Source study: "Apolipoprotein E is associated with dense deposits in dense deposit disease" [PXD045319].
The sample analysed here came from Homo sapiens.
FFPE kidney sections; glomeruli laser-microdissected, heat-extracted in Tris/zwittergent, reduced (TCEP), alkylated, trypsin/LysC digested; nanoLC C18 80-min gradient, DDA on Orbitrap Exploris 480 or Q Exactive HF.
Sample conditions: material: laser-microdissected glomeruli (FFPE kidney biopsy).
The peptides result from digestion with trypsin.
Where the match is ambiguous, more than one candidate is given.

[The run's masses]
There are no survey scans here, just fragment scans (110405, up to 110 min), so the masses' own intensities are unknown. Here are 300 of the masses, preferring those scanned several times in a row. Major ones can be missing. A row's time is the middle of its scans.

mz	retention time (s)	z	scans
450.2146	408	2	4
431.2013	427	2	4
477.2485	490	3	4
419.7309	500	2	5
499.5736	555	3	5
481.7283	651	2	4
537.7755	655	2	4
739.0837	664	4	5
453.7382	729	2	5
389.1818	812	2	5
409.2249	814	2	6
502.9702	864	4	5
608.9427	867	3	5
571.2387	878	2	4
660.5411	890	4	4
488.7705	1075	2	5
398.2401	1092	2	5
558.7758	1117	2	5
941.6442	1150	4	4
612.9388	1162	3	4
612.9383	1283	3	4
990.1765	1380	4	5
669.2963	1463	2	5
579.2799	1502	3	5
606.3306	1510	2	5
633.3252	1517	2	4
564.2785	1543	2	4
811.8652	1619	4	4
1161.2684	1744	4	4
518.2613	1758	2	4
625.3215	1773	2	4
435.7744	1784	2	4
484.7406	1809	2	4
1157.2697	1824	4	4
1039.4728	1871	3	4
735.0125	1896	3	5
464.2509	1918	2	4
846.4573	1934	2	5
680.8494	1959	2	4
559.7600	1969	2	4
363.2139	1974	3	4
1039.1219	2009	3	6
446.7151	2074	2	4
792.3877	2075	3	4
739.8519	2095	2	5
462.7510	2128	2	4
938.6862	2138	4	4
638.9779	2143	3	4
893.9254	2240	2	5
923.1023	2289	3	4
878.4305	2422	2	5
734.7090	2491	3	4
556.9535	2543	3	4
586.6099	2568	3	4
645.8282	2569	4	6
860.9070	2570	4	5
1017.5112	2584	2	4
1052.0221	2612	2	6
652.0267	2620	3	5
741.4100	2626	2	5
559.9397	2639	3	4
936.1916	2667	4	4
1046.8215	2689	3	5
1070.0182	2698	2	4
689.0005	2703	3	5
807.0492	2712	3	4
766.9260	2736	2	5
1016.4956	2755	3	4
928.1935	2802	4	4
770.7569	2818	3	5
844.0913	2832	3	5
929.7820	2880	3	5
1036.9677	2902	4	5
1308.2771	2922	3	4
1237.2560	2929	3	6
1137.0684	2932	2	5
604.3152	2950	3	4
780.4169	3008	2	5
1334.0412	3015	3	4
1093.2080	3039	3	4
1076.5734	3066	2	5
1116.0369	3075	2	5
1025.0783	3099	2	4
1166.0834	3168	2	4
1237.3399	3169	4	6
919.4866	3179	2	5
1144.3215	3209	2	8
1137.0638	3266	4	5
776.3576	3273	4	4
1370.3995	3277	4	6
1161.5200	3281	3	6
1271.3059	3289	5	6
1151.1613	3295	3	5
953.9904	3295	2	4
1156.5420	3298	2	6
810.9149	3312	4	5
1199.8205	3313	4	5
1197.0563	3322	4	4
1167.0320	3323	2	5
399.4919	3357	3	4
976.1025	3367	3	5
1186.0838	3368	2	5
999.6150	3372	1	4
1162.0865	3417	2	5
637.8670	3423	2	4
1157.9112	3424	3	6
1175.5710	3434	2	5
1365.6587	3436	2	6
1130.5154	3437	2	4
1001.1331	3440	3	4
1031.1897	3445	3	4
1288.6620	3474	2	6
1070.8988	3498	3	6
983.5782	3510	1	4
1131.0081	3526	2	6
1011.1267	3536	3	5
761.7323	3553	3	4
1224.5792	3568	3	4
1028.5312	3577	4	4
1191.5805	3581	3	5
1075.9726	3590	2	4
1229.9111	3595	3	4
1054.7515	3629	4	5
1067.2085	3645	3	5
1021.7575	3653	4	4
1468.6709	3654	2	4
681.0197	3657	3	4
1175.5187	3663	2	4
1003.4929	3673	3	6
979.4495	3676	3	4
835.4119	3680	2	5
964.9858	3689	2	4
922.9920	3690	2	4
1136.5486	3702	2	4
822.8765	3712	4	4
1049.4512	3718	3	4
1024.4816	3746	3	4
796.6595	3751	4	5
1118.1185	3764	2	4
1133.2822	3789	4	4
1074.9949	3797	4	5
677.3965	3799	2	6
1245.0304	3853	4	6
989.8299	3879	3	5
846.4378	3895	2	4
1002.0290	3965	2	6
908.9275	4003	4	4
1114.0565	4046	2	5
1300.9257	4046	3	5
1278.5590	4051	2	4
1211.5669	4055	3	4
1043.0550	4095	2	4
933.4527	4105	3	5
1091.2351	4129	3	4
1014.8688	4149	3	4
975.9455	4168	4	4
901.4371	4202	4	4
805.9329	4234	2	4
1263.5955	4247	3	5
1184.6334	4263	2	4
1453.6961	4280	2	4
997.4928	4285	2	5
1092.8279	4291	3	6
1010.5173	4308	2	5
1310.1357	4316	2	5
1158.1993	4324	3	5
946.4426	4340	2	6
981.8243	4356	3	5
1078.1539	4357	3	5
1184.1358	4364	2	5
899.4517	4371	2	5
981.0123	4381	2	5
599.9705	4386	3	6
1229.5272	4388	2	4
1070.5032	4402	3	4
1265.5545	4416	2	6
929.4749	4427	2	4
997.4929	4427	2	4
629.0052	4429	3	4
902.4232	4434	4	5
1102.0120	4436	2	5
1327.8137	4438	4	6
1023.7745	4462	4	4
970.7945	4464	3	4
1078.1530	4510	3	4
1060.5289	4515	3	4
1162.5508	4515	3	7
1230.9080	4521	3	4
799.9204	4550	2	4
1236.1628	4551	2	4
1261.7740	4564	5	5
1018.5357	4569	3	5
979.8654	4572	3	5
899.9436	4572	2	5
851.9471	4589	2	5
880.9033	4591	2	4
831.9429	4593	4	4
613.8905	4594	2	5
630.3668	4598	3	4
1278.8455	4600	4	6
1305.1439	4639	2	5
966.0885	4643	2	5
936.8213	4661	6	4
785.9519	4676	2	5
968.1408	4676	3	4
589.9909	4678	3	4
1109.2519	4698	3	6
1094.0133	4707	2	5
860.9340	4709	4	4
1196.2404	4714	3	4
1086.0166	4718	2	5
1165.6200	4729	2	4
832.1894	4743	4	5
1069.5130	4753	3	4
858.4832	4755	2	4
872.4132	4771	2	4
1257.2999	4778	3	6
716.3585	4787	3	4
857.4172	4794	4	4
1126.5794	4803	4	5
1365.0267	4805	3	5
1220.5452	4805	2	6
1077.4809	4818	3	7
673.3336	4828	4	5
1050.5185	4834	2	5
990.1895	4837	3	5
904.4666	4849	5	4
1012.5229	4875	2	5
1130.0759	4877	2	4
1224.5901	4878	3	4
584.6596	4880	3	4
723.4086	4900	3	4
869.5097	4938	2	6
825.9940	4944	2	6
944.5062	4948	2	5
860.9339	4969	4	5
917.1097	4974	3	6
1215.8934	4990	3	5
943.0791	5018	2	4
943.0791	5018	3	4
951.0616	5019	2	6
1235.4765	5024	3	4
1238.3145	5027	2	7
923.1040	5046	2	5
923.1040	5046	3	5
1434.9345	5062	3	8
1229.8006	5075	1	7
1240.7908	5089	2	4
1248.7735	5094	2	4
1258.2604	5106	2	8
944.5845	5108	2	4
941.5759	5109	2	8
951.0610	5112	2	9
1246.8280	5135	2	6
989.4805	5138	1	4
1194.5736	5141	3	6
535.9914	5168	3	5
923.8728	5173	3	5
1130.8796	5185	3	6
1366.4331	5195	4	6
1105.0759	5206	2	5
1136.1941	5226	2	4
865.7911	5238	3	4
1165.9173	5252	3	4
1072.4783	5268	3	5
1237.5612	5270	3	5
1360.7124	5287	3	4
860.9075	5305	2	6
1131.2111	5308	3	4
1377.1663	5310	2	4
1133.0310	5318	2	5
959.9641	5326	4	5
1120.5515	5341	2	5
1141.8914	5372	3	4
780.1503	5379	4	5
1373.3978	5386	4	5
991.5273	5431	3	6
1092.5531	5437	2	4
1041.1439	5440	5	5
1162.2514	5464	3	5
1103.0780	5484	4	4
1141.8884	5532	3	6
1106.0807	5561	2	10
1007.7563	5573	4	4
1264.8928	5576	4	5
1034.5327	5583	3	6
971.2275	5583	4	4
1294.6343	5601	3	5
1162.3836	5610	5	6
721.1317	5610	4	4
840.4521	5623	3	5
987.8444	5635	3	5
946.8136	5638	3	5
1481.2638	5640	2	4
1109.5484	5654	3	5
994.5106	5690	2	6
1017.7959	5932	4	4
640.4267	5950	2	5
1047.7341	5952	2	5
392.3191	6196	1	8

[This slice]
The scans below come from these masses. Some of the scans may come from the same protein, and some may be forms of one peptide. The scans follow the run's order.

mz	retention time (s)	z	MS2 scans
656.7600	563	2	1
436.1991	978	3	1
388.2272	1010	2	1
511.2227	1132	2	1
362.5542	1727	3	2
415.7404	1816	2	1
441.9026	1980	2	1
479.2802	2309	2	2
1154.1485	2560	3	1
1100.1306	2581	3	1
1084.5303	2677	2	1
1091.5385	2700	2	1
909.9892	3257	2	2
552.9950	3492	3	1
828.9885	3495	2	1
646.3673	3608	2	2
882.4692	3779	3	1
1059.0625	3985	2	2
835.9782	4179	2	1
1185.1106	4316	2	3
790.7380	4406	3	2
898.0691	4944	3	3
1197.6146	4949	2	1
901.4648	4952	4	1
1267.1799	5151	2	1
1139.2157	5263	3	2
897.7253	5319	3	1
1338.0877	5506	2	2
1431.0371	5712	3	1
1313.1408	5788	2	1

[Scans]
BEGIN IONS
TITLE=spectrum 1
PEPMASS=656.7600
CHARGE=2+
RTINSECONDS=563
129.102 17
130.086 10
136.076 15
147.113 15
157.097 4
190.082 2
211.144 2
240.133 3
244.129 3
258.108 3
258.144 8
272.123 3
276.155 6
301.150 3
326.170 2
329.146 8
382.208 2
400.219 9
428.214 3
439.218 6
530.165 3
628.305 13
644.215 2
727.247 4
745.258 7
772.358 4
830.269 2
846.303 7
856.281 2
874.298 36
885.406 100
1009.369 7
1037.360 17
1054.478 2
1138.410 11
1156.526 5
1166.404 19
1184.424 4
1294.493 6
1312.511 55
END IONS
Peak identities:
147.113 y(1)
276.155 y(2)
439.218 y(3)
1054.478 y(8)
530.165 b(4)
644.215 b(5)
745.258 b(6)
874.298 b(7)
1037.360 b(8)
1166.404 b(9)
129.102 y(1)-H2O
130.086 y(1)-NH3
258.144 y(2)-H2O
727.247 b(6)-H2O
856.281 b(7)-H2O
846.303 a(7)
1009.369 a(8)
1138.410 a(9)
1312.511 prec
136.076 immonium Y
Potential peptides:
1. C[Pyro-carbamidomethyl]DRDNTEYEK - 0.75
2. other - 0.25
Protein: Exostosin-1 (EXT1, Q16394), if the peptide is right

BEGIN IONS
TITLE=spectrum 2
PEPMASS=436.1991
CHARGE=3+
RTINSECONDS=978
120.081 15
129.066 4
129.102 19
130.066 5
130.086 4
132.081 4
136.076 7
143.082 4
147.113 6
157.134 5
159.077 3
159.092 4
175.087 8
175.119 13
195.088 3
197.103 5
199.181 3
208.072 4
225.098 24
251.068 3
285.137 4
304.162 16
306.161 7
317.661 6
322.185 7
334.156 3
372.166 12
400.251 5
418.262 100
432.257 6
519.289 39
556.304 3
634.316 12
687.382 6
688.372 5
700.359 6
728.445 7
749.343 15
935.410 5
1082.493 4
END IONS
Peak identities:
175.119 y(1)
304.162 y(2)
432.257 y(3)
519.289 y(4)
634.316 y(5)
317.661 y(5)++
749.343 y(6)
1082.493 y(8)
225.098 b(2)
372.166 b(3)
197.103 a(2)
285.137 int(HF)
306.161 int(FW-CO)
334.156 int(FW)
120.081 immonium F
159.092 immonium W
Potential peptides:
1. SHFWDN[Deamidated]SKER - 0.99
Protein: Exostosin-1 (EXT1, Q16394)

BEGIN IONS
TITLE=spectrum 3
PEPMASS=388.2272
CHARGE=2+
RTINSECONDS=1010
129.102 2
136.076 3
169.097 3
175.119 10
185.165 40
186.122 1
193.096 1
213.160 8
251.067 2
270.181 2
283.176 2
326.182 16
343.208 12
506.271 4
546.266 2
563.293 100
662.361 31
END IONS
Peak identities:
175.119 y(1)
343.208 y(3)
506.271 y(4)
563.293 y(5)
662.361 y(6)
213.160 b(2)
270.181 b(3)
326.182 y(3)-NH3
546.266 y(5)-NH3
185.165 a(2)
169.097 int(PA)
136.076 immonium Y
Potential peptides:
1. IVGYPAR - 0.99
Protein: Exostosin-1 (EXT1, Q16394)

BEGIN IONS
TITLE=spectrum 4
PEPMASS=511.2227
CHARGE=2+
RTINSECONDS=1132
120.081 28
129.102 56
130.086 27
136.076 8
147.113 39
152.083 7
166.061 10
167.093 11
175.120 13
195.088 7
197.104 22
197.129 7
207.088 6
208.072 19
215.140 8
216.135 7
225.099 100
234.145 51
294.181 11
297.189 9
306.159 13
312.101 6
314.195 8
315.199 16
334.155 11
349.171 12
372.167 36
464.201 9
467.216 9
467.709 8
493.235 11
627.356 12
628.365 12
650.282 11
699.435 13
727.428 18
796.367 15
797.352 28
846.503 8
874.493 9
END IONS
Relative to scan 2, the neutral mass is about 285.14 Da lighter. Shared peaks include that scan's b(2) and b(3). Shifted by that mass: scan 2's y(3) to 147.113 (y(1) here), y(4) to 234.145 (y(2) here), y(5) to 349.171 (y(3) here), y(6) to 464.201 (y(4) here), y(8) to 797.352 (y(6) here).
Peak identities:
147.113 y(1)
234.145 y(2)
349.171 y(3)
464.201 y(4)
650.282 y(5)
797.352 y(6)
467.709 y(7)++
225.099 b(2)
372.167 b(3)
129.102 y(1)-H2O
130.086 y(1)-NH3
216.135 y(2)-H2O
207.088 b(2)-H2O
197.104 a(2)
306.159 int(FW-CO)
334.155 int(FW)
120.081 immonium F
Potential peptides:
1. SHFWDN[Deamidated]SK - 0.99
Protein: Exostosin-1 (EXT1, Q16394)

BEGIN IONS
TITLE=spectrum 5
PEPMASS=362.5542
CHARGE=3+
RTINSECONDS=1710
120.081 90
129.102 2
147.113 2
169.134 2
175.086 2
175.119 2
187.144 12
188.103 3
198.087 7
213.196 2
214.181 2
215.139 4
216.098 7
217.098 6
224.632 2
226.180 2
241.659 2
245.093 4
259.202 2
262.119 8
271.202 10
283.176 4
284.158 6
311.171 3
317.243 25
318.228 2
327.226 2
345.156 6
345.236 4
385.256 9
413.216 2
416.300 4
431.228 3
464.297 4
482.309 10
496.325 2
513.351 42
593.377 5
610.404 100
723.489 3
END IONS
Peak identities:
147.113 y(1)
416.300 y(3)
513.351 y(4)
610.404 y(5)
723.489 y(6)
262.119 b(2)
129.102 y(1)-H2O
496.325 y(4)-NH3
593.377 y(5)-NH3
245.093 b(2)-NH3
345.156 b(3)-H2O
187.144 int(TI-CO)
188.103 int(NT-CO)
198.087 int(NT-H2O)
215.139 int(TI)
216.098 int(NT)
464.297 int(PPLR)
120.081 immonium F
Potential peptides:
1. FNTIPPLRK - 0.99
Protein: Exostosin-1 (EXT1, Q16394)

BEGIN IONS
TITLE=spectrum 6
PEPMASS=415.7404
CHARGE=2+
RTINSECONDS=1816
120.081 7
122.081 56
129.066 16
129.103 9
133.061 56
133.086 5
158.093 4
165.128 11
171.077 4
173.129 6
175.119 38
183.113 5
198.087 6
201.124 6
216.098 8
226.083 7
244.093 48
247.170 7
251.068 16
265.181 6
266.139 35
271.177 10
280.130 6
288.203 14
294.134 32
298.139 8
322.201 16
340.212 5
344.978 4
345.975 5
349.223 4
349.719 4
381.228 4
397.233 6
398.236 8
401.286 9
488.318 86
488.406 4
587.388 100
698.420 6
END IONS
Peak identities:
175.119 y(1)
288.203 y(2)
401.286 y(3)
488.318 y(4)
587.388 y(5)
244.093 b(2)
158.093 y(1)-NH3
271.177 y(2)-NH3
698.420 y(6)-NH3
349.223 y(6)-H2O++
226.083 b(2)-H2O
216.098 a(2)
173.129 int(SI-CO)
183.113 int(SI-H2O)
201.124 int(SI)
Potential peptides:
1. DQVSILR - 0.95
Protein: Exostosin-1 (EXT1, Q16394) (or a close relative)

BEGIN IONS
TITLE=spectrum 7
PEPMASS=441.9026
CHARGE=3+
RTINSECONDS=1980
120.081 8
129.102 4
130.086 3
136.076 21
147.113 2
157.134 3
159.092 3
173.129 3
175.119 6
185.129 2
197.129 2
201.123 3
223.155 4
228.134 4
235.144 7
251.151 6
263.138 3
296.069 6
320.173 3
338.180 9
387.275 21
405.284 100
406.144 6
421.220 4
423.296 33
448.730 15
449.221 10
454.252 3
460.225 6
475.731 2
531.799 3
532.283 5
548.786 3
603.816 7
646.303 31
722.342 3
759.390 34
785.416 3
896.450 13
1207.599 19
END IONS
Peak identities:
175.119 y(1)
460.225 y(4)
646.303 y(5)
759.390 y(6)
896.450 y(7)
448.730 y(7)++
548.786 y(9)++
228.134 b(2)
1207.599 y(10)-NH3
603.816 y(10)-H2O++
320.173 int(SLH-H2O)
338.180 int(SLH)
159.092 immonium W
Potential peptides:
1. VQSLHLWNNGR - 0.99
Protein: Exostosin-1 (EXT1, Q16394)

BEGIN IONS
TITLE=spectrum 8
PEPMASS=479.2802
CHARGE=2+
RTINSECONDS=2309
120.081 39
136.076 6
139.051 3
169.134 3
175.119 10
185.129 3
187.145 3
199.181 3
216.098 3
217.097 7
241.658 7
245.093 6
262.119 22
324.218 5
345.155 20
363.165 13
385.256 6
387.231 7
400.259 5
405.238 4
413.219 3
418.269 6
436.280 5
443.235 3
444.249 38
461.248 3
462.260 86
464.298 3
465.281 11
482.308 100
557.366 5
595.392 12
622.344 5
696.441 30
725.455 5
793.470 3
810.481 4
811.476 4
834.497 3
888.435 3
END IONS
Relative to scan 5, the neutral mass is about 128.09 Da lighter. The peaks in common include that scan's b(2). Moved by the same mass: that scan's y(4) to 385.256 (y(3) here), y(5) to 482.308 (y(4) here), y(6) to 595.392 (y(5) here).
Peak identities:
175.119 y(1)
385.256 y(3)
482.308 y(4)
241.658 y(4)++
595.392 y(5)
696.441 y(6)
810.481 y(7)
262.119 b(2)
363.165 b(3)
464.298 y(4)-H2O
465.281 y(4)-NH3
245.093 b(2)-NH3
345.155 b(3)-H2O
216.098 int(NT)
120.081 immonium F
Potential peptides:
1. FNTIPPLR - 0.99
Protein: Exostosin-1 (EXT1, Q16394)

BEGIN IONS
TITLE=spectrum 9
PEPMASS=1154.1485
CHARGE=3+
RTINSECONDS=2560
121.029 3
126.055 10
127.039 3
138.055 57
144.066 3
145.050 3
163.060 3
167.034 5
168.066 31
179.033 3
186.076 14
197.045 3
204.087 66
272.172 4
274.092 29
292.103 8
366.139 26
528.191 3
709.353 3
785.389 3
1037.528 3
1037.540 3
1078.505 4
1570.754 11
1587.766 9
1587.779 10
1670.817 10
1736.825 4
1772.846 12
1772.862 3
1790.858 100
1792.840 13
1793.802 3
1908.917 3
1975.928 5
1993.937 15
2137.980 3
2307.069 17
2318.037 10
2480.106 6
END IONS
Peak identities: nothing assigned
Potential peptides: unassigned

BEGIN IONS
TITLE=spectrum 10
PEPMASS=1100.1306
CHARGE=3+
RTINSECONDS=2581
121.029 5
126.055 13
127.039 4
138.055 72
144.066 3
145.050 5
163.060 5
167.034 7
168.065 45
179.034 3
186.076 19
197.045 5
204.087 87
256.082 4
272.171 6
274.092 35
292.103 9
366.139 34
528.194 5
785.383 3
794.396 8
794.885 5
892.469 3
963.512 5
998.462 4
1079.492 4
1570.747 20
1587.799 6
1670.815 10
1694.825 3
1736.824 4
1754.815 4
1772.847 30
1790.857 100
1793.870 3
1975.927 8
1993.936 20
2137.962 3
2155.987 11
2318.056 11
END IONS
Peak identities:
272.171 y(2)
892.469 y(7)
963.512 y(8)
138.055 HexNAc fragment
144.066 HexNAc fragment
168.065 HexNAc-2H2O
186.076 HexNAc-H2O
204.087 HexNAc
274.092 NeuAc-H2O
292.103 NeuAc
366.139 HexHexNAc
528.194 Hex2HexNAc
794.396 Y0++
1587.799 Y0
1790.857 Y1
1993.936 Y2
2155.987 Y3
2318.056 Y4
Potential peptides:
1. EMLHN[Glycan:HexNAc3Hex5NeuAc1]ATFC[Carbamidomethyl]LVPR - 0.90
Protein: Exostosin-1 (EXT1, Q16394)

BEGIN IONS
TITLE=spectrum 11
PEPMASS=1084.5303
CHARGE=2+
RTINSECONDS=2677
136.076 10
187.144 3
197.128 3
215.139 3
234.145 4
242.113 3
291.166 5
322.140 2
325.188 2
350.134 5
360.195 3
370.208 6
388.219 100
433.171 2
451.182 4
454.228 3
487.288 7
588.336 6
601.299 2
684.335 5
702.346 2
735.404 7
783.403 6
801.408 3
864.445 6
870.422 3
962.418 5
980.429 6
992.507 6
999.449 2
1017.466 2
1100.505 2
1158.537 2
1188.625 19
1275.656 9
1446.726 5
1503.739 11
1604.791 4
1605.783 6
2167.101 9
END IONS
Peak identities:
234.145 y(2)
291.166 y(3)
388.219 y(4)
487.288 y(5)
588.336 y(6)
735.404 y(7)
864.445 y(8)
992.507 y(9)
1188.625 y(11)
1275.656 y(12)
1446.726 y(14)
1503.739 y(15)
1604.791 y(16)
215.139 b(2)
980.429 b(10)
370.208 y(4)-H2O
197.128 b(2)-H2O
360.195 b(3)-H2O
962.418 b(10)-H2O
1158.537 b(12)-H2O
187.144 a(2)
242.113 int(PGS)
322.140 int(TYG)
325.188 int(PVQ)
350.134 int(YGE)
451.182 int(TYGE)
454.228 int(PVQE)
601.299 int(PVQEF)
702.346 int(PVQEFT)
136.076 immonium Y
1605.783 y(16) iso1
Potential peptides:
1. ITYGETGGNSPVQEFTVPGSK - 0.99
Protein: Fibronectin (FN1, P02751)

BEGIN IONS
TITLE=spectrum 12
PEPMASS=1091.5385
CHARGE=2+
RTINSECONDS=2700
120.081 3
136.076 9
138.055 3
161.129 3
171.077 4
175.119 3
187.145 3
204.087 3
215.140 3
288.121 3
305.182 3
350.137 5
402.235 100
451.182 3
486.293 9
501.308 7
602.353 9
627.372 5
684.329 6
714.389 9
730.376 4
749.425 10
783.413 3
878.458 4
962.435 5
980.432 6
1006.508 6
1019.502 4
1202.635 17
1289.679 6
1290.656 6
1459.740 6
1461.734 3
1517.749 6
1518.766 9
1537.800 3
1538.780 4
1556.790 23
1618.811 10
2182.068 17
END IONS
Peak identities: nothing assigned
Potential peptides: none found

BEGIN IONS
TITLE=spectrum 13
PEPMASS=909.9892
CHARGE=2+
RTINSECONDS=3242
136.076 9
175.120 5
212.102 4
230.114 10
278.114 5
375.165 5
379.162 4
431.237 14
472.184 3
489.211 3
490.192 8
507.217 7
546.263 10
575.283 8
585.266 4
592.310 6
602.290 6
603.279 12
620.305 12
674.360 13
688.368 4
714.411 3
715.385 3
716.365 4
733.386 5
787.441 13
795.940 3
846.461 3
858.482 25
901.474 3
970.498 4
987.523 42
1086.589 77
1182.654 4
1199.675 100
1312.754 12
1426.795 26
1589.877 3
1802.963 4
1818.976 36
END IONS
Peak identities: nothing assigned
Potential peptides: unidentified

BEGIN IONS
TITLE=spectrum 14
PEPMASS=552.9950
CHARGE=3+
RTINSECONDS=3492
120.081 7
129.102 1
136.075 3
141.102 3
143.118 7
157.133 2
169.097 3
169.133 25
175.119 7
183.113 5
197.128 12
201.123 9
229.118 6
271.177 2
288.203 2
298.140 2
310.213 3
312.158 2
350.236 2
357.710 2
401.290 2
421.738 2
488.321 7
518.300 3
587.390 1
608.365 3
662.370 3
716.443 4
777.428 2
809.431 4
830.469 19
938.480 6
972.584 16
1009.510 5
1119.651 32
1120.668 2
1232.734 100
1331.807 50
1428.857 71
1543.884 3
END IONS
Against scan 6, this peptide measures about 826.50 Da heavier. The peaks in common include scan 6's y(1), y(2), y(3), y(4) and y(5).
Peak identities:
175.119 y(1)
288.203 y(2)
401.290 y(3)
488.321 y(4)
587.390 y(5)
830.469 y(7)
972.584 y(8)
1119.651 y(9)
1232.734 y(10)
1331.807 y(11)
1428.857 y(12)
1543.884 y(13)
229.118 b(2)
271.177 y(2)-NH3
608.365 y(10)-NH3++
201.123 a(2)
169.133 int(PV-CO)
197.128 int(PV)
310.213 int(PVL)
312.158 int(DPV)
518.300 int(LFK[Methyl]D)
120.081 immonium F
Potential peptides:
1. LDPVLFK[Methyl]DQVSILR - 0.90
Protein: Exostosin-1 (EXT1, Q16394)

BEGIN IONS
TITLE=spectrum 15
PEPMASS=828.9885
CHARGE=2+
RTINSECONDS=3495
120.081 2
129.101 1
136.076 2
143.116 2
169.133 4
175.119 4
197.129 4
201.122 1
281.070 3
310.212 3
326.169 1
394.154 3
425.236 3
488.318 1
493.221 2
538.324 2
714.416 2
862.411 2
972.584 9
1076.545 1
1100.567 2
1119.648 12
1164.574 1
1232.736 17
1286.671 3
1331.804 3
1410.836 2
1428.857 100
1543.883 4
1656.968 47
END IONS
Same neutral mass as scan 14, in a different charge state and at about the same time. Shared peaks include scan 14's y(1), y(4), y(8), y(9), y(10), y(11), y(12) and y(13).
Peak identities:
175.119 y(1)
488.318 y(4)
972.584 y(8)
1119.648 y(9)
1232.736 y(10)
1331.804 y(11)
1428.857 y(12)
1543.883 y(13)
326.169 b(3)
425.236 b(4)
538.324 b(5)
1410.836 y(12)-H2O
201.122 a(2)
1656.968 prec
169.133 int(PV-CO)
197.129 int(PV)
310.212 int(PVL)
714.416 int(PVLFK[Methyl]D)
120.081 immonium F
Potential peptides:
1. LDPVLFK[Methyl]DQVSILR - 0.70
2. LDPVLFKD[Methyl]QVSILR - 0.15
3. other - 0.15
Positional isomers that this scan does not fully resolve.
Protein: Exostosin-1 (EXT1, Q16394)

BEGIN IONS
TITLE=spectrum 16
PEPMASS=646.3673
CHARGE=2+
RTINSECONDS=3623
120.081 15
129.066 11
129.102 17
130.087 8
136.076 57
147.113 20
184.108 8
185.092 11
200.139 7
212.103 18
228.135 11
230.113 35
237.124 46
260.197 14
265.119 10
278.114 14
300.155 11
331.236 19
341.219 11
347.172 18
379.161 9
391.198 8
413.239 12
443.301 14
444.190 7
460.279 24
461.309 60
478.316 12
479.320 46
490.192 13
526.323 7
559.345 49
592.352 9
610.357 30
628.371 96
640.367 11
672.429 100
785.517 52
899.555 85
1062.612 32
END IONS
Peak identities: nothing assigned
Potential peptides: unknown

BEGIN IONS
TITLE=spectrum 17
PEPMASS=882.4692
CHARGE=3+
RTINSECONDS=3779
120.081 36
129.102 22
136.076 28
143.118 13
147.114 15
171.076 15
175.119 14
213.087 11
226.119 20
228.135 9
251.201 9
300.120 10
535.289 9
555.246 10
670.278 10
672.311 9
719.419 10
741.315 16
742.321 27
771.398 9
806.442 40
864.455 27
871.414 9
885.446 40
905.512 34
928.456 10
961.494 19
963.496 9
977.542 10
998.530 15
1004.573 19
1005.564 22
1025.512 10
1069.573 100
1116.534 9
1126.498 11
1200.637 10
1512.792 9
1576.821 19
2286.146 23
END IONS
Peak identities:
147.114 y(1)
719.419 y(7)
806.442 y(8)
905.512 y(9)
1004.573 y(10)
1576.821 y(16)
771.398 b(7)
885.446 b(8)
998.530 b(9)
1069.573 b(10)
535.289 b(10)++
129.102 y(1)-H2O
228.135 a(3)
213.087 int(PD)
300.120 int(PDS)
Potential peptides:
1. TGPMK[Methyl]EINLAPDSSSVVVSGLMVATK - 0.30
2. TGPMKE[Methyl]INLAPDSSSVVVSGLMVATK - 0.05
3. other - 0.65
Positional isomers that this scan does not fully resolve.
Protein: Fibronectin (FN1, P02751), if the peptide is right

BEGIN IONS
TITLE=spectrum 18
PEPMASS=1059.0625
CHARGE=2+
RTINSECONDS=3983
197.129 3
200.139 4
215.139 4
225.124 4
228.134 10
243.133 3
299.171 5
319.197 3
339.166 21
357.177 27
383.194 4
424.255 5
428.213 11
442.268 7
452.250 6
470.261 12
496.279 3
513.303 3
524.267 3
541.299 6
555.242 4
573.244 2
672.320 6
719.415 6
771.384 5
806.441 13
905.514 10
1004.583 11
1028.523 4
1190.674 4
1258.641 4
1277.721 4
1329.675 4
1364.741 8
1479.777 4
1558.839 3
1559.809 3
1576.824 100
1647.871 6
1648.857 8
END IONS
Peak identities:
319.197 y(3)
719.415 y(7)
806.441 y(8)
905.514 y(9)
1004.583 y(10)
1190.674 y(12)
1277.721 y(13)
1364.741 y(14)
1479.777 y(15)
1576.824 y(16)
1647.871 y(17)
243.133 b(2)
357.177 b(3)
470.261 b(4)
541.299 b(5)
1558.839 y(16)-H2O
1559.809 y(16)-NH3
225.124 b(2)-H2O
339.166 b(3)-H2O
452.250 b(4)-H2O
524.267 b(5)-NH3
215.139 a(2)
442.268 a(4)
513.303 a(5)
200.139 int(IN-CO)
228.134 int(IN)
299.171 int(NLA)
Potential peptides:
1. EINLAPDSSSVVVSGLMVATK - 0.99
Protein: Fibronectin (FN1, P02751)

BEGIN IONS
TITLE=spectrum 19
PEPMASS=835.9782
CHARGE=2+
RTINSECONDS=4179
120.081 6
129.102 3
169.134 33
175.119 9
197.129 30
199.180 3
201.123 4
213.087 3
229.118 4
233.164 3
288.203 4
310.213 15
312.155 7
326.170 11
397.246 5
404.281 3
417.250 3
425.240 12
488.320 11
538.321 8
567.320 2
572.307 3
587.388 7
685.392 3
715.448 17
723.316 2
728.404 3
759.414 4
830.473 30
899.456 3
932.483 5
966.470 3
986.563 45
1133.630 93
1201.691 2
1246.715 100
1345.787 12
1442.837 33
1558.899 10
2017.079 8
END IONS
Against scan 14, the neutral mass is about 13.98 Da heavier. Shared peaks include that scan's b(2), y(1), y(2), y(4), y(5) and y(7). Shifted by that mass: scan 14's y(8) to 986.563, y(9) to 1133.630, y(10) to 1246.715, y(11) to 1345.787, y(12) to 1442.837.
Peak identities:
175.119 y(1)
288.203 y(2)
488.320 y(4)
587.388 y(5)
715.448 y(6)
830.473 y(7)
986.563 y(8)
1133.630 y(9)
567.320 y(9)++
1246.715 y(10)
1345.787 y(11)
1442.837 y(12)
229.118 b(2)
326.170 b(3)
425.240 b(4)
538.321 b(5)
685.392 b(6)
201.123 a(2)
397.246 a(4)
169.134 int(PV-CO)
197.129 int(PV)
213.087 int(DP)
310.213 int(PVL)
312.155 int(DPV)
417.250 int(LFK[Formyl])
120.081 immonium F
Potential peptides:
1. LDPVLFK[Formyl]DQVSILR - 0.90
Protein: Exostosin-1 (EXT1, Q16394)

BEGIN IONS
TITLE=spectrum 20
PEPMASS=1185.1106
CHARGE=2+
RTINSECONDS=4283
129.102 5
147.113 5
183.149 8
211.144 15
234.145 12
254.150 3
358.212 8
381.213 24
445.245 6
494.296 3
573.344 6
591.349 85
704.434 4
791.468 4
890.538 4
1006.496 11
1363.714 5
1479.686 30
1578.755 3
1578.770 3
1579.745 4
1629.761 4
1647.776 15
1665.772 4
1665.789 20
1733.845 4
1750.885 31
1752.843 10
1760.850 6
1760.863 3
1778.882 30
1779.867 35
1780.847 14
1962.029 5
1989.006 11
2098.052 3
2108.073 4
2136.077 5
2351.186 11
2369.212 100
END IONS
Peak identities:
147.113 y(1)
234.145 y(2)
381.213 y(3)
494.296 y(4)
591.349 y(5)
704.434 y(6)
791.468 y(7)
890.538 y(8)
1363.714 y(12)
2098.052 y(18)
1006.496 b(9)
1479.686 b(13)
1578.755 b(14)
1665.789 b(15)
1778.882 b(16)
1989.006 b(18)
2136.077 b(19)
129.102 y(1)-H2O
573.344 y(5)-H2O
254.150 b(3)-H2O
1647.776 b(15)-H2O
1760.863 b(16)-H2O
1750.885 a(16)
2108.073 a(19)
2369.212 prec
183.149 int(IP-CO)
211.144 int(IP)
358.212 int(PLF)
445.245 int(PLFS)
Potential peptides:
1. ASISTENFRPNFDVSIPLFSK - 0.99
Protein: Exostosin-1 (EXT1, Q16394)

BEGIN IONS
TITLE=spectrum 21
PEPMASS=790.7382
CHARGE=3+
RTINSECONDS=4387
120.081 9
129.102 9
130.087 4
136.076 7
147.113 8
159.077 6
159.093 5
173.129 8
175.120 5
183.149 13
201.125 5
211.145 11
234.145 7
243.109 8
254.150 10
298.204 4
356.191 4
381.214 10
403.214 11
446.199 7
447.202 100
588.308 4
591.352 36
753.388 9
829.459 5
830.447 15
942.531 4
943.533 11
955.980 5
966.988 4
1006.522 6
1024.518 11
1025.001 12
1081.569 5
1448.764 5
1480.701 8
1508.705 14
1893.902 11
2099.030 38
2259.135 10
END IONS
Peak identities:
147.113 y(1)
234.145 y(2)
381.214 y(3)
591.352 y(5)
955.980 y(16)++
1006.522 y(17)++
2099.030 y(18)
159.077 b(2)
129.102 y(1)-H2O
130.087 y(1)-NH3
254.150 b(3)-H2O
120.081 immonium F
Potential peptides:
1. ASISTENFRPN[Deamidated]FDVSIPLFSK - 0.25
2. ASISTEN[Deamidated]FRPNFDVSIPLFSK - 0.15
3. other - 0.60
Positional isomers that this scan does not fully resolve.
Protein: Exostosin-1 (EXT1, Q16394), if the peptide is right

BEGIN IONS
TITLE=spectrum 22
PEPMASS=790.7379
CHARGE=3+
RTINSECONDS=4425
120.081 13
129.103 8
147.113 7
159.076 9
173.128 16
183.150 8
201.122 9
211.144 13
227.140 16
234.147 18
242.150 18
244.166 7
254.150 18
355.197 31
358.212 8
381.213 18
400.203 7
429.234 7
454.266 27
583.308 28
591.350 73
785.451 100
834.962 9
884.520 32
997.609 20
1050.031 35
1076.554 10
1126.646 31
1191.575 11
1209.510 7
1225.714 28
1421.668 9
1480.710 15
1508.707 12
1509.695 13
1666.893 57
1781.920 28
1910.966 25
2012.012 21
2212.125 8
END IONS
Peak identities:
147.113 y(1)
234.147 y(2)
381.213 y(3)
591.350 y(5)
1781.920 y(15)
1910.966 y(16)
2012.012 y(17)
1050.031 y(18)++
2212.125 y(19)
159.076 b(2)
129.103 y(1)-H2O
254.150 b(3)-H2O
244.166 a(3)
358.212 int(PLF)
120.081 immonium F
Potential peptides:
1. ASISTENFRPN[Deamidated]FDVSIPLFSK - 0.40
2. ASISTEN[Deamidated]FRPNFDVSIPLFSK - 0.40
3. other - 0.20
Positional isomers that this scan does not fully resolve.
Protein: Exostosin-1 (EXT1, Q16394)

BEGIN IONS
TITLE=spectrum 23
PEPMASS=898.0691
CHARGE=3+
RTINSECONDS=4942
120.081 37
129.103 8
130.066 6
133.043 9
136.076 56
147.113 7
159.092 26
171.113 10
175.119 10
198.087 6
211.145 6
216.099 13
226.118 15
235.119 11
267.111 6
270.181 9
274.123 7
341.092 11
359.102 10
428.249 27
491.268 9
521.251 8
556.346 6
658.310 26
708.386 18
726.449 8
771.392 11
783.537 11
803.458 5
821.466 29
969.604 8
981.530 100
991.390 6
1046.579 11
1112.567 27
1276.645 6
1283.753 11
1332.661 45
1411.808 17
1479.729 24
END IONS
Peak identities:
175.119 y(1)
521.251 y(4)
658.310 y(5)
771.392 y(6)
981.530 y(8)
491.268 y(8)++
1112.567 y(9)
1332.661 y(11)
1479.729 y(12)
216.099 b(2)
198.087 b(2)-H2O
359.102 b(3)-NH3
211.145 int(PL)
120.081 immonium F
133.043 immonium C(cam)
136.076 immonium Y
159.092 immonium W
Potential peptides:
1. QSC[Carbamidomethyl]MNTFASWFGYMPLIHSQMR - 0.90
Protein: Exostosin-1 (EXT1, Q16394)

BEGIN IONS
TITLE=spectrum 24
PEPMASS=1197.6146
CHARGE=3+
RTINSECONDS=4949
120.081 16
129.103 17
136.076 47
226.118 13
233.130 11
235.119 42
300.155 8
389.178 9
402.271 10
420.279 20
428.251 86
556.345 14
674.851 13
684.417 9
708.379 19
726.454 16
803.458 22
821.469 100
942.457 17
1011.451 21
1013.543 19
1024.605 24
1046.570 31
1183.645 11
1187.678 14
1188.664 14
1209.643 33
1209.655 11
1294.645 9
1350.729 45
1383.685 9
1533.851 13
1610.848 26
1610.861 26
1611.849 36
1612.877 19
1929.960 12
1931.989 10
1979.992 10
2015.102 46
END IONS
Peak identities:
428.251 y(4)
556.345 y(5)
726.454 y(7)
420.279 y(8)++
1024.605 y(10)
1187.678 y(11)
1350.729 y(12)
1610.861 y(14)
1929.960 y(17)
235.119 b(2)
708.379 b(7)
821.469 b(8)
1046.570 b(10)
1209.643 b(11)
1383.685 b(13)
129.103 y(1)-H2O
1611.849 y(28)-H2O++
803.458 b(8)-H2O
226.118 int(PQ)
120.081 immonium F
136.076 immonium Y
Potential peptides:
1. HPGGLFVLPQYSSYLGDFPYYYANLGLKPPSK as its M+2 isotope - 0.90
Protein: Exostosin-1 (EXT1, Q16394)

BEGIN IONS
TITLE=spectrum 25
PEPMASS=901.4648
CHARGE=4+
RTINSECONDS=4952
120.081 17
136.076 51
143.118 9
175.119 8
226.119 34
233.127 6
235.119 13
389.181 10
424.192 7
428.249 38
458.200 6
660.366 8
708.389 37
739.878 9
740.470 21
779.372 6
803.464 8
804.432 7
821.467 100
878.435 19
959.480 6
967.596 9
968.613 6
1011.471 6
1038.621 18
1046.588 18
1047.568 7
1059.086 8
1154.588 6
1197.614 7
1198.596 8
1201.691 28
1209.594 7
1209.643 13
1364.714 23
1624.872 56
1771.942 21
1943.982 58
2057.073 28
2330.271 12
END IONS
Peak identities:
428.249 y(4)
740.470 y(7)
967.596 y(9)
1038.621 y(10)
1201.691 y(11)
1624.872 y(14)
1771.942 y(15)
1943.982 y(17)
2057.073 y(18)
1197.614 y(21)++
235.119 b(2)
708.389 b(7)
821.467 b(8)
1046.588 b(10)
1209.643 b(11)
804.432 y(14)-NH3++
803.464 b(8)-H2O
226.119 int(PQ)
389.181 int(PQY)
120.081 immonium F
136.076 immonium Y
Potential peptides:
1. HPGGLFVLPQYSSYLGDFPYYYANLGLK[Methyl]PPSK - 0.40
2. other - 0.60
Protein: Exostosin-1 (EXT1, Q16394), if the peptide is right

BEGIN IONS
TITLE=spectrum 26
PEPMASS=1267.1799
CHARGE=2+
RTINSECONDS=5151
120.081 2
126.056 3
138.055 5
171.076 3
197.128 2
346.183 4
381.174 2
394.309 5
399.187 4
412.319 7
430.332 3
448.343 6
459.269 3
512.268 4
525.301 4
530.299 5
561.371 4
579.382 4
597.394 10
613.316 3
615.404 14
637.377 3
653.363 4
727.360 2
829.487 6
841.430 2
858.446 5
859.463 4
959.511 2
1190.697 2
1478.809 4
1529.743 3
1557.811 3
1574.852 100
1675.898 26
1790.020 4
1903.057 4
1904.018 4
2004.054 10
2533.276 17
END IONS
Peak identities:
346.183 y(3)
459.269 y(4)
530.299 y(5)
829.487 y(8)
1190.697 y(11)
1574.852 y(15)
1675.898 y(16)
1903.057 y(18)
858.446 b(8)
959.511 b(9)
2004.054 b(19)
1557.811 y(15)-NH3
399.187 b(4)-H2O
512.268 b(5)-H2O
613.316 b(6)-H2O
727.360 b(7)-H2O
841.430 b(8)-NH3
Potential peptides:
1. N[Deamidated]SITLTNLTPGTEYVVSIVALNGR - 0.75
2. NSITLTN[Deamidated]LTPGTEYVVSIVALNGR - 0.05
3. other - 0.20
Positional isomers that this scan does not fully resolve.
Protein: Fibronectin (FN1, P02751)

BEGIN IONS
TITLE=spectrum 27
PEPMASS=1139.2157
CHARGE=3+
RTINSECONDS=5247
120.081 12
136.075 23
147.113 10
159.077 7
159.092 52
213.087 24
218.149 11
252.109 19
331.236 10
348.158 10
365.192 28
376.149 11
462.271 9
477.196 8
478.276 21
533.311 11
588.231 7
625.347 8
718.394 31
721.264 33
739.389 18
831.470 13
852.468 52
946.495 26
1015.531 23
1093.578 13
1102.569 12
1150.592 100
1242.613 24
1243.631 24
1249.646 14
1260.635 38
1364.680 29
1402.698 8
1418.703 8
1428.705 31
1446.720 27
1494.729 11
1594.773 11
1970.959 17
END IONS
Peak identities:
147.113 y(1)
218.149 y(2)
331.236 y(3)
462.271 y(4)
533.311 y(5)
718.394 y(7)
831.470 y(8)
946.495 y(9)
1093.578 y(10)
1150.592 y(11)
1249.646 y(12)
1364.680 y(13)
1594.773 y(15)
252.109 b(2)
365.192 b(3)
478.276 b(4)
625.347 b(5)
739.389 b(6)
852.468 b(7)
1015.531 b(8)
1102.569 b(9)
1260.635 b(11)
1446.720 b(12)
1242.613 b(11)-H2O
1428.705 b(12)-H2O
159.077 int(GT)
213.087 int(PD)
376.149 int(PDY)
477.196 int(PDYT)
721.264 int(PDYTED)
120.081 immonium F
136.075 immonium Y
159.092 immonium W
Potential peptides:
1. NHLIFNLYSGTWPDYTEDVGFDIGQAMLAK - 0.99
Protein: Exostosin-1 (EXT1, Q16394)

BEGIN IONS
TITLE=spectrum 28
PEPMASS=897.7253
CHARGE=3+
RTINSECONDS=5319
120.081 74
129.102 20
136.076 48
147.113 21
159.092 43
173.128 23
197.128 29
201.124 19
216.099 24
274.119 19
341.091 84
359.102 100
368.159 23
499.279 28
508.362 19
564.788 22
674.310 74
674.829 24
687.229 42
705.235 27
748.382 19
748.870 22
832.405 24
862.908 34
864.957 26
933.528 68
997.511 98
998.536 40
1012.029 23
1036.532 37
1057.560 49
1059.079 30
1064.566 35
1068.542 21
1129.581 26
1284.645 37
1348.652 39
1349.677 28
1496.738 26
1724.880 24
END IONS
Peak identities:
674.310 y(5)
564.788 y(9)++
1348.652 y(11)
674.829 y(11)++
359.102 b(3)
705.235 b(6)
933.528 y(8)-CH4SO
1064.566 y(9)-CH4SO
1284.645 y(11)-CH4SO
832.405 y(13)-H2O++
341.091 b(3)-H2O
687.229 b(6)-H2O
216.099 int(NT)
274.119 int(SW)
368.159 int(FGY)
120.081 immonium F
136.076 immonium Y
159.092 immonium W
Potential peptides:
1. [Gln->pyro-Glu]-QSC[Carbamidomethyl]MNTFASWFGYMPLIHSQM[Oxidation]R - 0.90
Protein: Exostosin-1 (EXT1, Q16394)

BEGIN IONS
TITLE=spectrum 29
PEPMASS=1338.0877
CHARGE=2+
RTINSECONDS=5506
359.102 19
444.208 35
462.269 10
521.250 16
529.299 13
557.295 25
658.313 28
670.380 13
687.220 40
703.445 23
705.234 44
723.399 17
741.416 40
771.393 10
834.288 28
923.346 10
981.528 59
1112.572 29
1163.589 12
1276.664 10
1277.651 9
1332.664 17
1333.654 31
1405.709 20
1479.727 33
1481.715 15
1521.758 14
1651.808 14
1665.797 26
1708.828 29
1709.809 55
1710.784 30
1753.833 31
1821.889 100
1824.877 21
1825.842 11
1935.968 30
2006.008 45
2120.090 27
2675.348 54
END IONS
Against scan 28, this peptide measures about 15.99 Da lighter. Recurring here: scan 28's b(3) and b(6). Shifted by that mass: that scan's y(5) to 658.313, y(11) to 1332.664.
Peak identities:
521.250 y(4)
658.313 y(5)
771.393 y(6)
981.528 y(8)
1112.572 y(9)
1332.664 y(11)
1479.727 y(12)
1665.797 y(13)
359.102 b(3)
705.234 b(6)
923.346 b(8)
687.220 b(6)-H2O
834.288 b(7)-H2O
Potential peptides:
1. [Gln->pyro-Glu]-QSC[Carbamidomethyl]MNTFASWFGYMPLIHSQMR - 0.99
Protein: Exostosin-1 (EXT1, Q16394)
Probable second peptide in the scan: SLQDIIAILGMDELSEEDKLTVSR (2+, m/z 1338.20): b(4) 444.208, y(4) 462.269, b(5) 557.295, b(6) 670.380, y(6) 703.445, b(7) 741.416, y(10) 1163.589, y(16) 1821.889, y(18) 2006.008

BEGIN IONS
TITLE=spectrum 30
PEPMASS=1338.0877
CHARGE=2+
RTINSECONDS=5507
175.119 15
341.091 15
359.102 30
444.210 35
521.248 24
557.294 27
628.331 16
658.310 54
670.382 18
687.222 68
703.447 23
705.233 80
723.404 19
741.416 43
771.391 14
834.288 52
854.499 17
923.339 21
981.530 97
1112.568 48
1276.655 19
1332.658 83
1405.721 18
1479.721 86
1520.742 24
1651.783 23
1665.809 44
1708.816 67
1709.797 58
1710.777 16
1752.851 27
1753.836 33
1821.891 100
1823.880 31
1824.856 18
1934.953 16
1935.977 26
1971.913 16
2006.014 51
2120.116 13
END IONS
The same precursor as scan 29 and at about the same time. The peaks in common include that scan's y(4), y(5), y(6), y(8), y(9), y(11), y(12) and y(13).
Peak identities:
175.119 y(1)
521.248 y(4)
658.310 y(5)
771.391 y(6)
981.530 y(8)
1112.568 y(9)
1332.658 y(11)
1479.721 y(12)
1665.809 y(13)
1752.851 y(14)
1823.880 y(15)
359.102 b(3)
705.233 b(6)
923.339 b(8)
341.091 b(3)-H2O
687.222 b(6)-H2O
834.288 b(7)-H2O
Potential peptides:
1. [Gln->pyro-Glu]-QSC[Carbamidomethyl]MNTFASWFGYMPLIHSQMR - 0.99
Protein: Exostosin-1 (EXT1, Q16394)
Probable second peptide in the scan: SLQDIIAILGMDELSEEDKLTVSR (2+, m/z 1338.20): b(4) 444.210, b(5) 557.294, y(6) 703.447, b(7) 741.416, b(8) 854.499, y(12) 1405.721, y(13) 1520.742, y(14) 1651.783, y(15) 1708.816, y(16) 1821.891, y(18) 2006.014

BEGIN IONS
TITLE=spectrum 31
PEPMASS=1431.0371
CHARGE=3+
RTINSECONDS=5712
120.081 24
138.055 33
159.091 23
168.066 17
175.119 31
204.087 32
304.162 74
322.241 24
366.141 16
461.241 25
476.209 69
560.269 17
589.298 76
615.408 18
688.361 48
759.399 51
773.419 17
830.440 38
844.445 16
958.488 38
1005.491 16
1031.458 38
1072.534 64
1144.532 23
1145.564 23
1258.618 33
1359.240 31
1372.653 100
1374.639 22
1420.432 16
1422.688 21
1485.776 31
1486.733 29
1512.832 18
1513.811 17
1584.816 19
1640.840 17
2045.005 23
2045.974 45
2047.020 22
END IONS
Peak identities:
175.119 y(1)
304.162 y(2)
476.209 y(4)
589.298 y(5)
688.361 y(6)
759.399 y(7)
830.440 y(8)
958.488 y(9)
1072.534 y(10)
1258.618 y(11)
1372.653 y(12)
1584.816 y(14)
2045.005 y(18)
461.241 b(4)
773.419 b(7)
844.445 b(8)
560.269 int(PFSEV)
120.081 immonium F
159.091 immonium W
Potential peptides:
1. FLEALQAAC[Carbamidomethyl]VPVM[Oxidation]LSN[Deamidated]GWELPFSEVINWNQAAVIGDER - 0.45
2. FLEALQAAC[Carbamidomethyl]VPVM[Oxidation]LSNGWELPFSEVINWNQAAVIGDER as its M+1 isotope - 0.30
3. FLEALQAAC[Carbamidomethyl]VP[Oxidation]VMLSNGWELPFSEVINWNQAAVIGDER as its M+1 isotope - 0.15
Protein: Exostosin-1 (EXT1, Q16394)

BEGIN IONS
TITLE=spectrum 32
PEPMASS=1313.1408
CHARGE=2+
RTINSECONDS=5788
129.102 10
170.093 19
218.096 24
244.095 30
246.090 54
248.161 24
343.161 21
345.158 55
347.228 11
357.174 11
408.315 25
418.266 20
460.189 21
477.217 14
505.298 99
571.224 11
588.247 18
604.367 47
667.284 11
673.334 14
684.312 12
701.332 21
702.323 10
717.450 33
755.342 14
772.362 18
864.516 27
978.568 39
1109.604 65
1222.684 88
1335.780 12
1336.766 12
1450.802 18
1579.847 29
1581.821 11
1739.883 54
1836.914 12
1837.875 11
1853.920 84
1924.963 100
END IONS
Peak identities:
248.161 y(2)
347.228 y(3)
418.266 y(4)
505.298 y(5)
604.367 y(6)
717.450 y(7)
864.516 y(8)
978.568 y(9)
1109.604 y(10)
1222.684 y(11)
1335.780 y(12)
1450.802 y(13)
1579.847 y(14)
1739.883 y(15)
1853.920 y(16)
1924.963 y(17)
246.090 b(2)
345.158 b(3)
460.189 b(4)
588.247 b(5)
701.332 b(6)
772.362 b(7)
129.102 y(1)-H2O
1836.914 y(16)-NH3
571.224 b(5)-NH3
684.312 b(6)-NH3
755.342 b(7)-NH3
218.096 a(2)
673.334 a(6)
244.095 int(DQ)
343.161 int(VDQ)
Potential peptides:
1. NMVDQLANC[Carbamidomethyl]EDILMNFLVSAVTK - 0.99
Protein: Exostosin-1 (EXT1, Q16394)

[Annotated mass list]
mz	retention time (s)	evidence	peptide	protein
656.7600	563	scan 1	C[Pyro-carbamidomethyl]DRDNTEYEK (uncertain)	EXT1, if the peptide is right
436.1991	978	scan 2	SHFWDN[Deamidated]SKER	EXT1
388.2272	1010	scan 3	IVGYPAR	EXT1
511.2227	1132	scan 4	SHFWDN[Deamidated]SK	EXT1
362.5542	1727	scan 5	FNTIPPLRK	EXT1
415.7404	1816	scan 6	DQVSILR	EXT1 (or a close relative)
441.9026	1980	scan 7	VQSLHLWNNGR	EXT1
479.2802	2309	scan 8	FNTIPPLR	EXT1
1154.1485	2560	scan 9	unassigned	-
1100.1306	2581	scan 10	EMLHN[Glycan:HexNAc3Hex5NeuAc1]ATFC[Carbamidomethyl]LVPR	EXT1
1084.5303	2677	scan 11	ITYGETGGNSPVQEFTVPGSK	FN1
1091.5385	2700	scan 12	unassigned	-
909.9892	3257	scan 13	unassigned	-
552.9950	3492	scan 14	LDPVLFK[Methyl]DQVSILR	EXT1
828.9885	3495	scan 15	LDPVLFK[Methyl]DQVSILR (site uncertain)	EXT1
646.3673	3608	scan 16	unassigned	-
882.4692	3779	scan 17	TGPMK[Methyl]EINLAPDSSSVVVSGLMVATK (only a guess)	FN1, if the peptide is right
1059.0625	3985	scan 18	EINLAPDSSSVVVSGLMVATK	FN1
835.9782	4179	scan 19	LDPVLFK[Formyl]DQVSILR	EXT1
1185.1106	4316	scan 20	ASISTENFRPNFDVSIPLFSK	EXT1
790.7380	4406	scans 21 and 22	ASISTENFRPN[Deamidated]FDVSIPLFSK (site uncertain)	EXT1
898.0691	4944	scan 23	QSC[Carbamidomethyl]MNTFASWFGYMPLIHSQMR	EXT1
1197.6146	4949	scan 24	HPGGLFVLPQYSSYLGDFPYYYANLGLKPPSK as its M+2 isotope	EXT1
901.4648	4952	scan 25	HPGGLFVLPQYSSYLGDFPYYYANLGLK[Methyl]PPSK (only a guess)	EXT1, if the peptide is right
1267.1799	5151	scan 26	N[Deamidated]SITLTNLTPGTEYVVSIVALNGR (site uncertain)	FN1
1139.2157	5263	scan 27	NHLIFNLYSGTWPDYTEDVGFDIGQAMLAK	EXT1
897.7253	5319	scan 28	[Gln->pyro-Glu]-QSC[Carbamidomethyl]MNTFASWFGYMPLIHSQM[Oxidation]R	EXT1
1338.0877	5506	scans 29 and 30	[Gln->pyro-Glu]-QSC[Carbamidomethyl]MNTFASWFGYMPLIHSQMR	EXT1
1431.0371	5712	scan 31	FLEALQAAC[Carbamidomethyl]VPVM[Oxidation]LSN[Deamidated]GWELPFSEVINWNQAAVIGDER (modification uncertain)	EXT1
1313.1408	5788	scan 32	NMVDQLANC[Carbamidomethyl]EDILMNFLVSAVTK	EXT1

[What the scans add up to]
- Scans 2, 3, 4, 5, 6, 7, 8, 10, 14, 15, 19, 20, 22, 23, 24, 27, 28, 29, 30, 31 and 32: 15 peptides of Exostosin-1 (EXT1, Q16394). These scans cover residues 178-239, 253-261, 326-338, 347-384, 448-479, 589-605, 644-666 and 702-737 of its 746 residues. 1 of the peptides could also come from a close relative. Scans 1, 21 and 25 may belong here too.
- Scans 11, 18 and 26: 3 peptides of Fibronectin (FN1, P02751). These scans cover residues 1502-1525, 1571-1591 and 1858-1878 of its 2477 residues. Scan 17 may belong here too.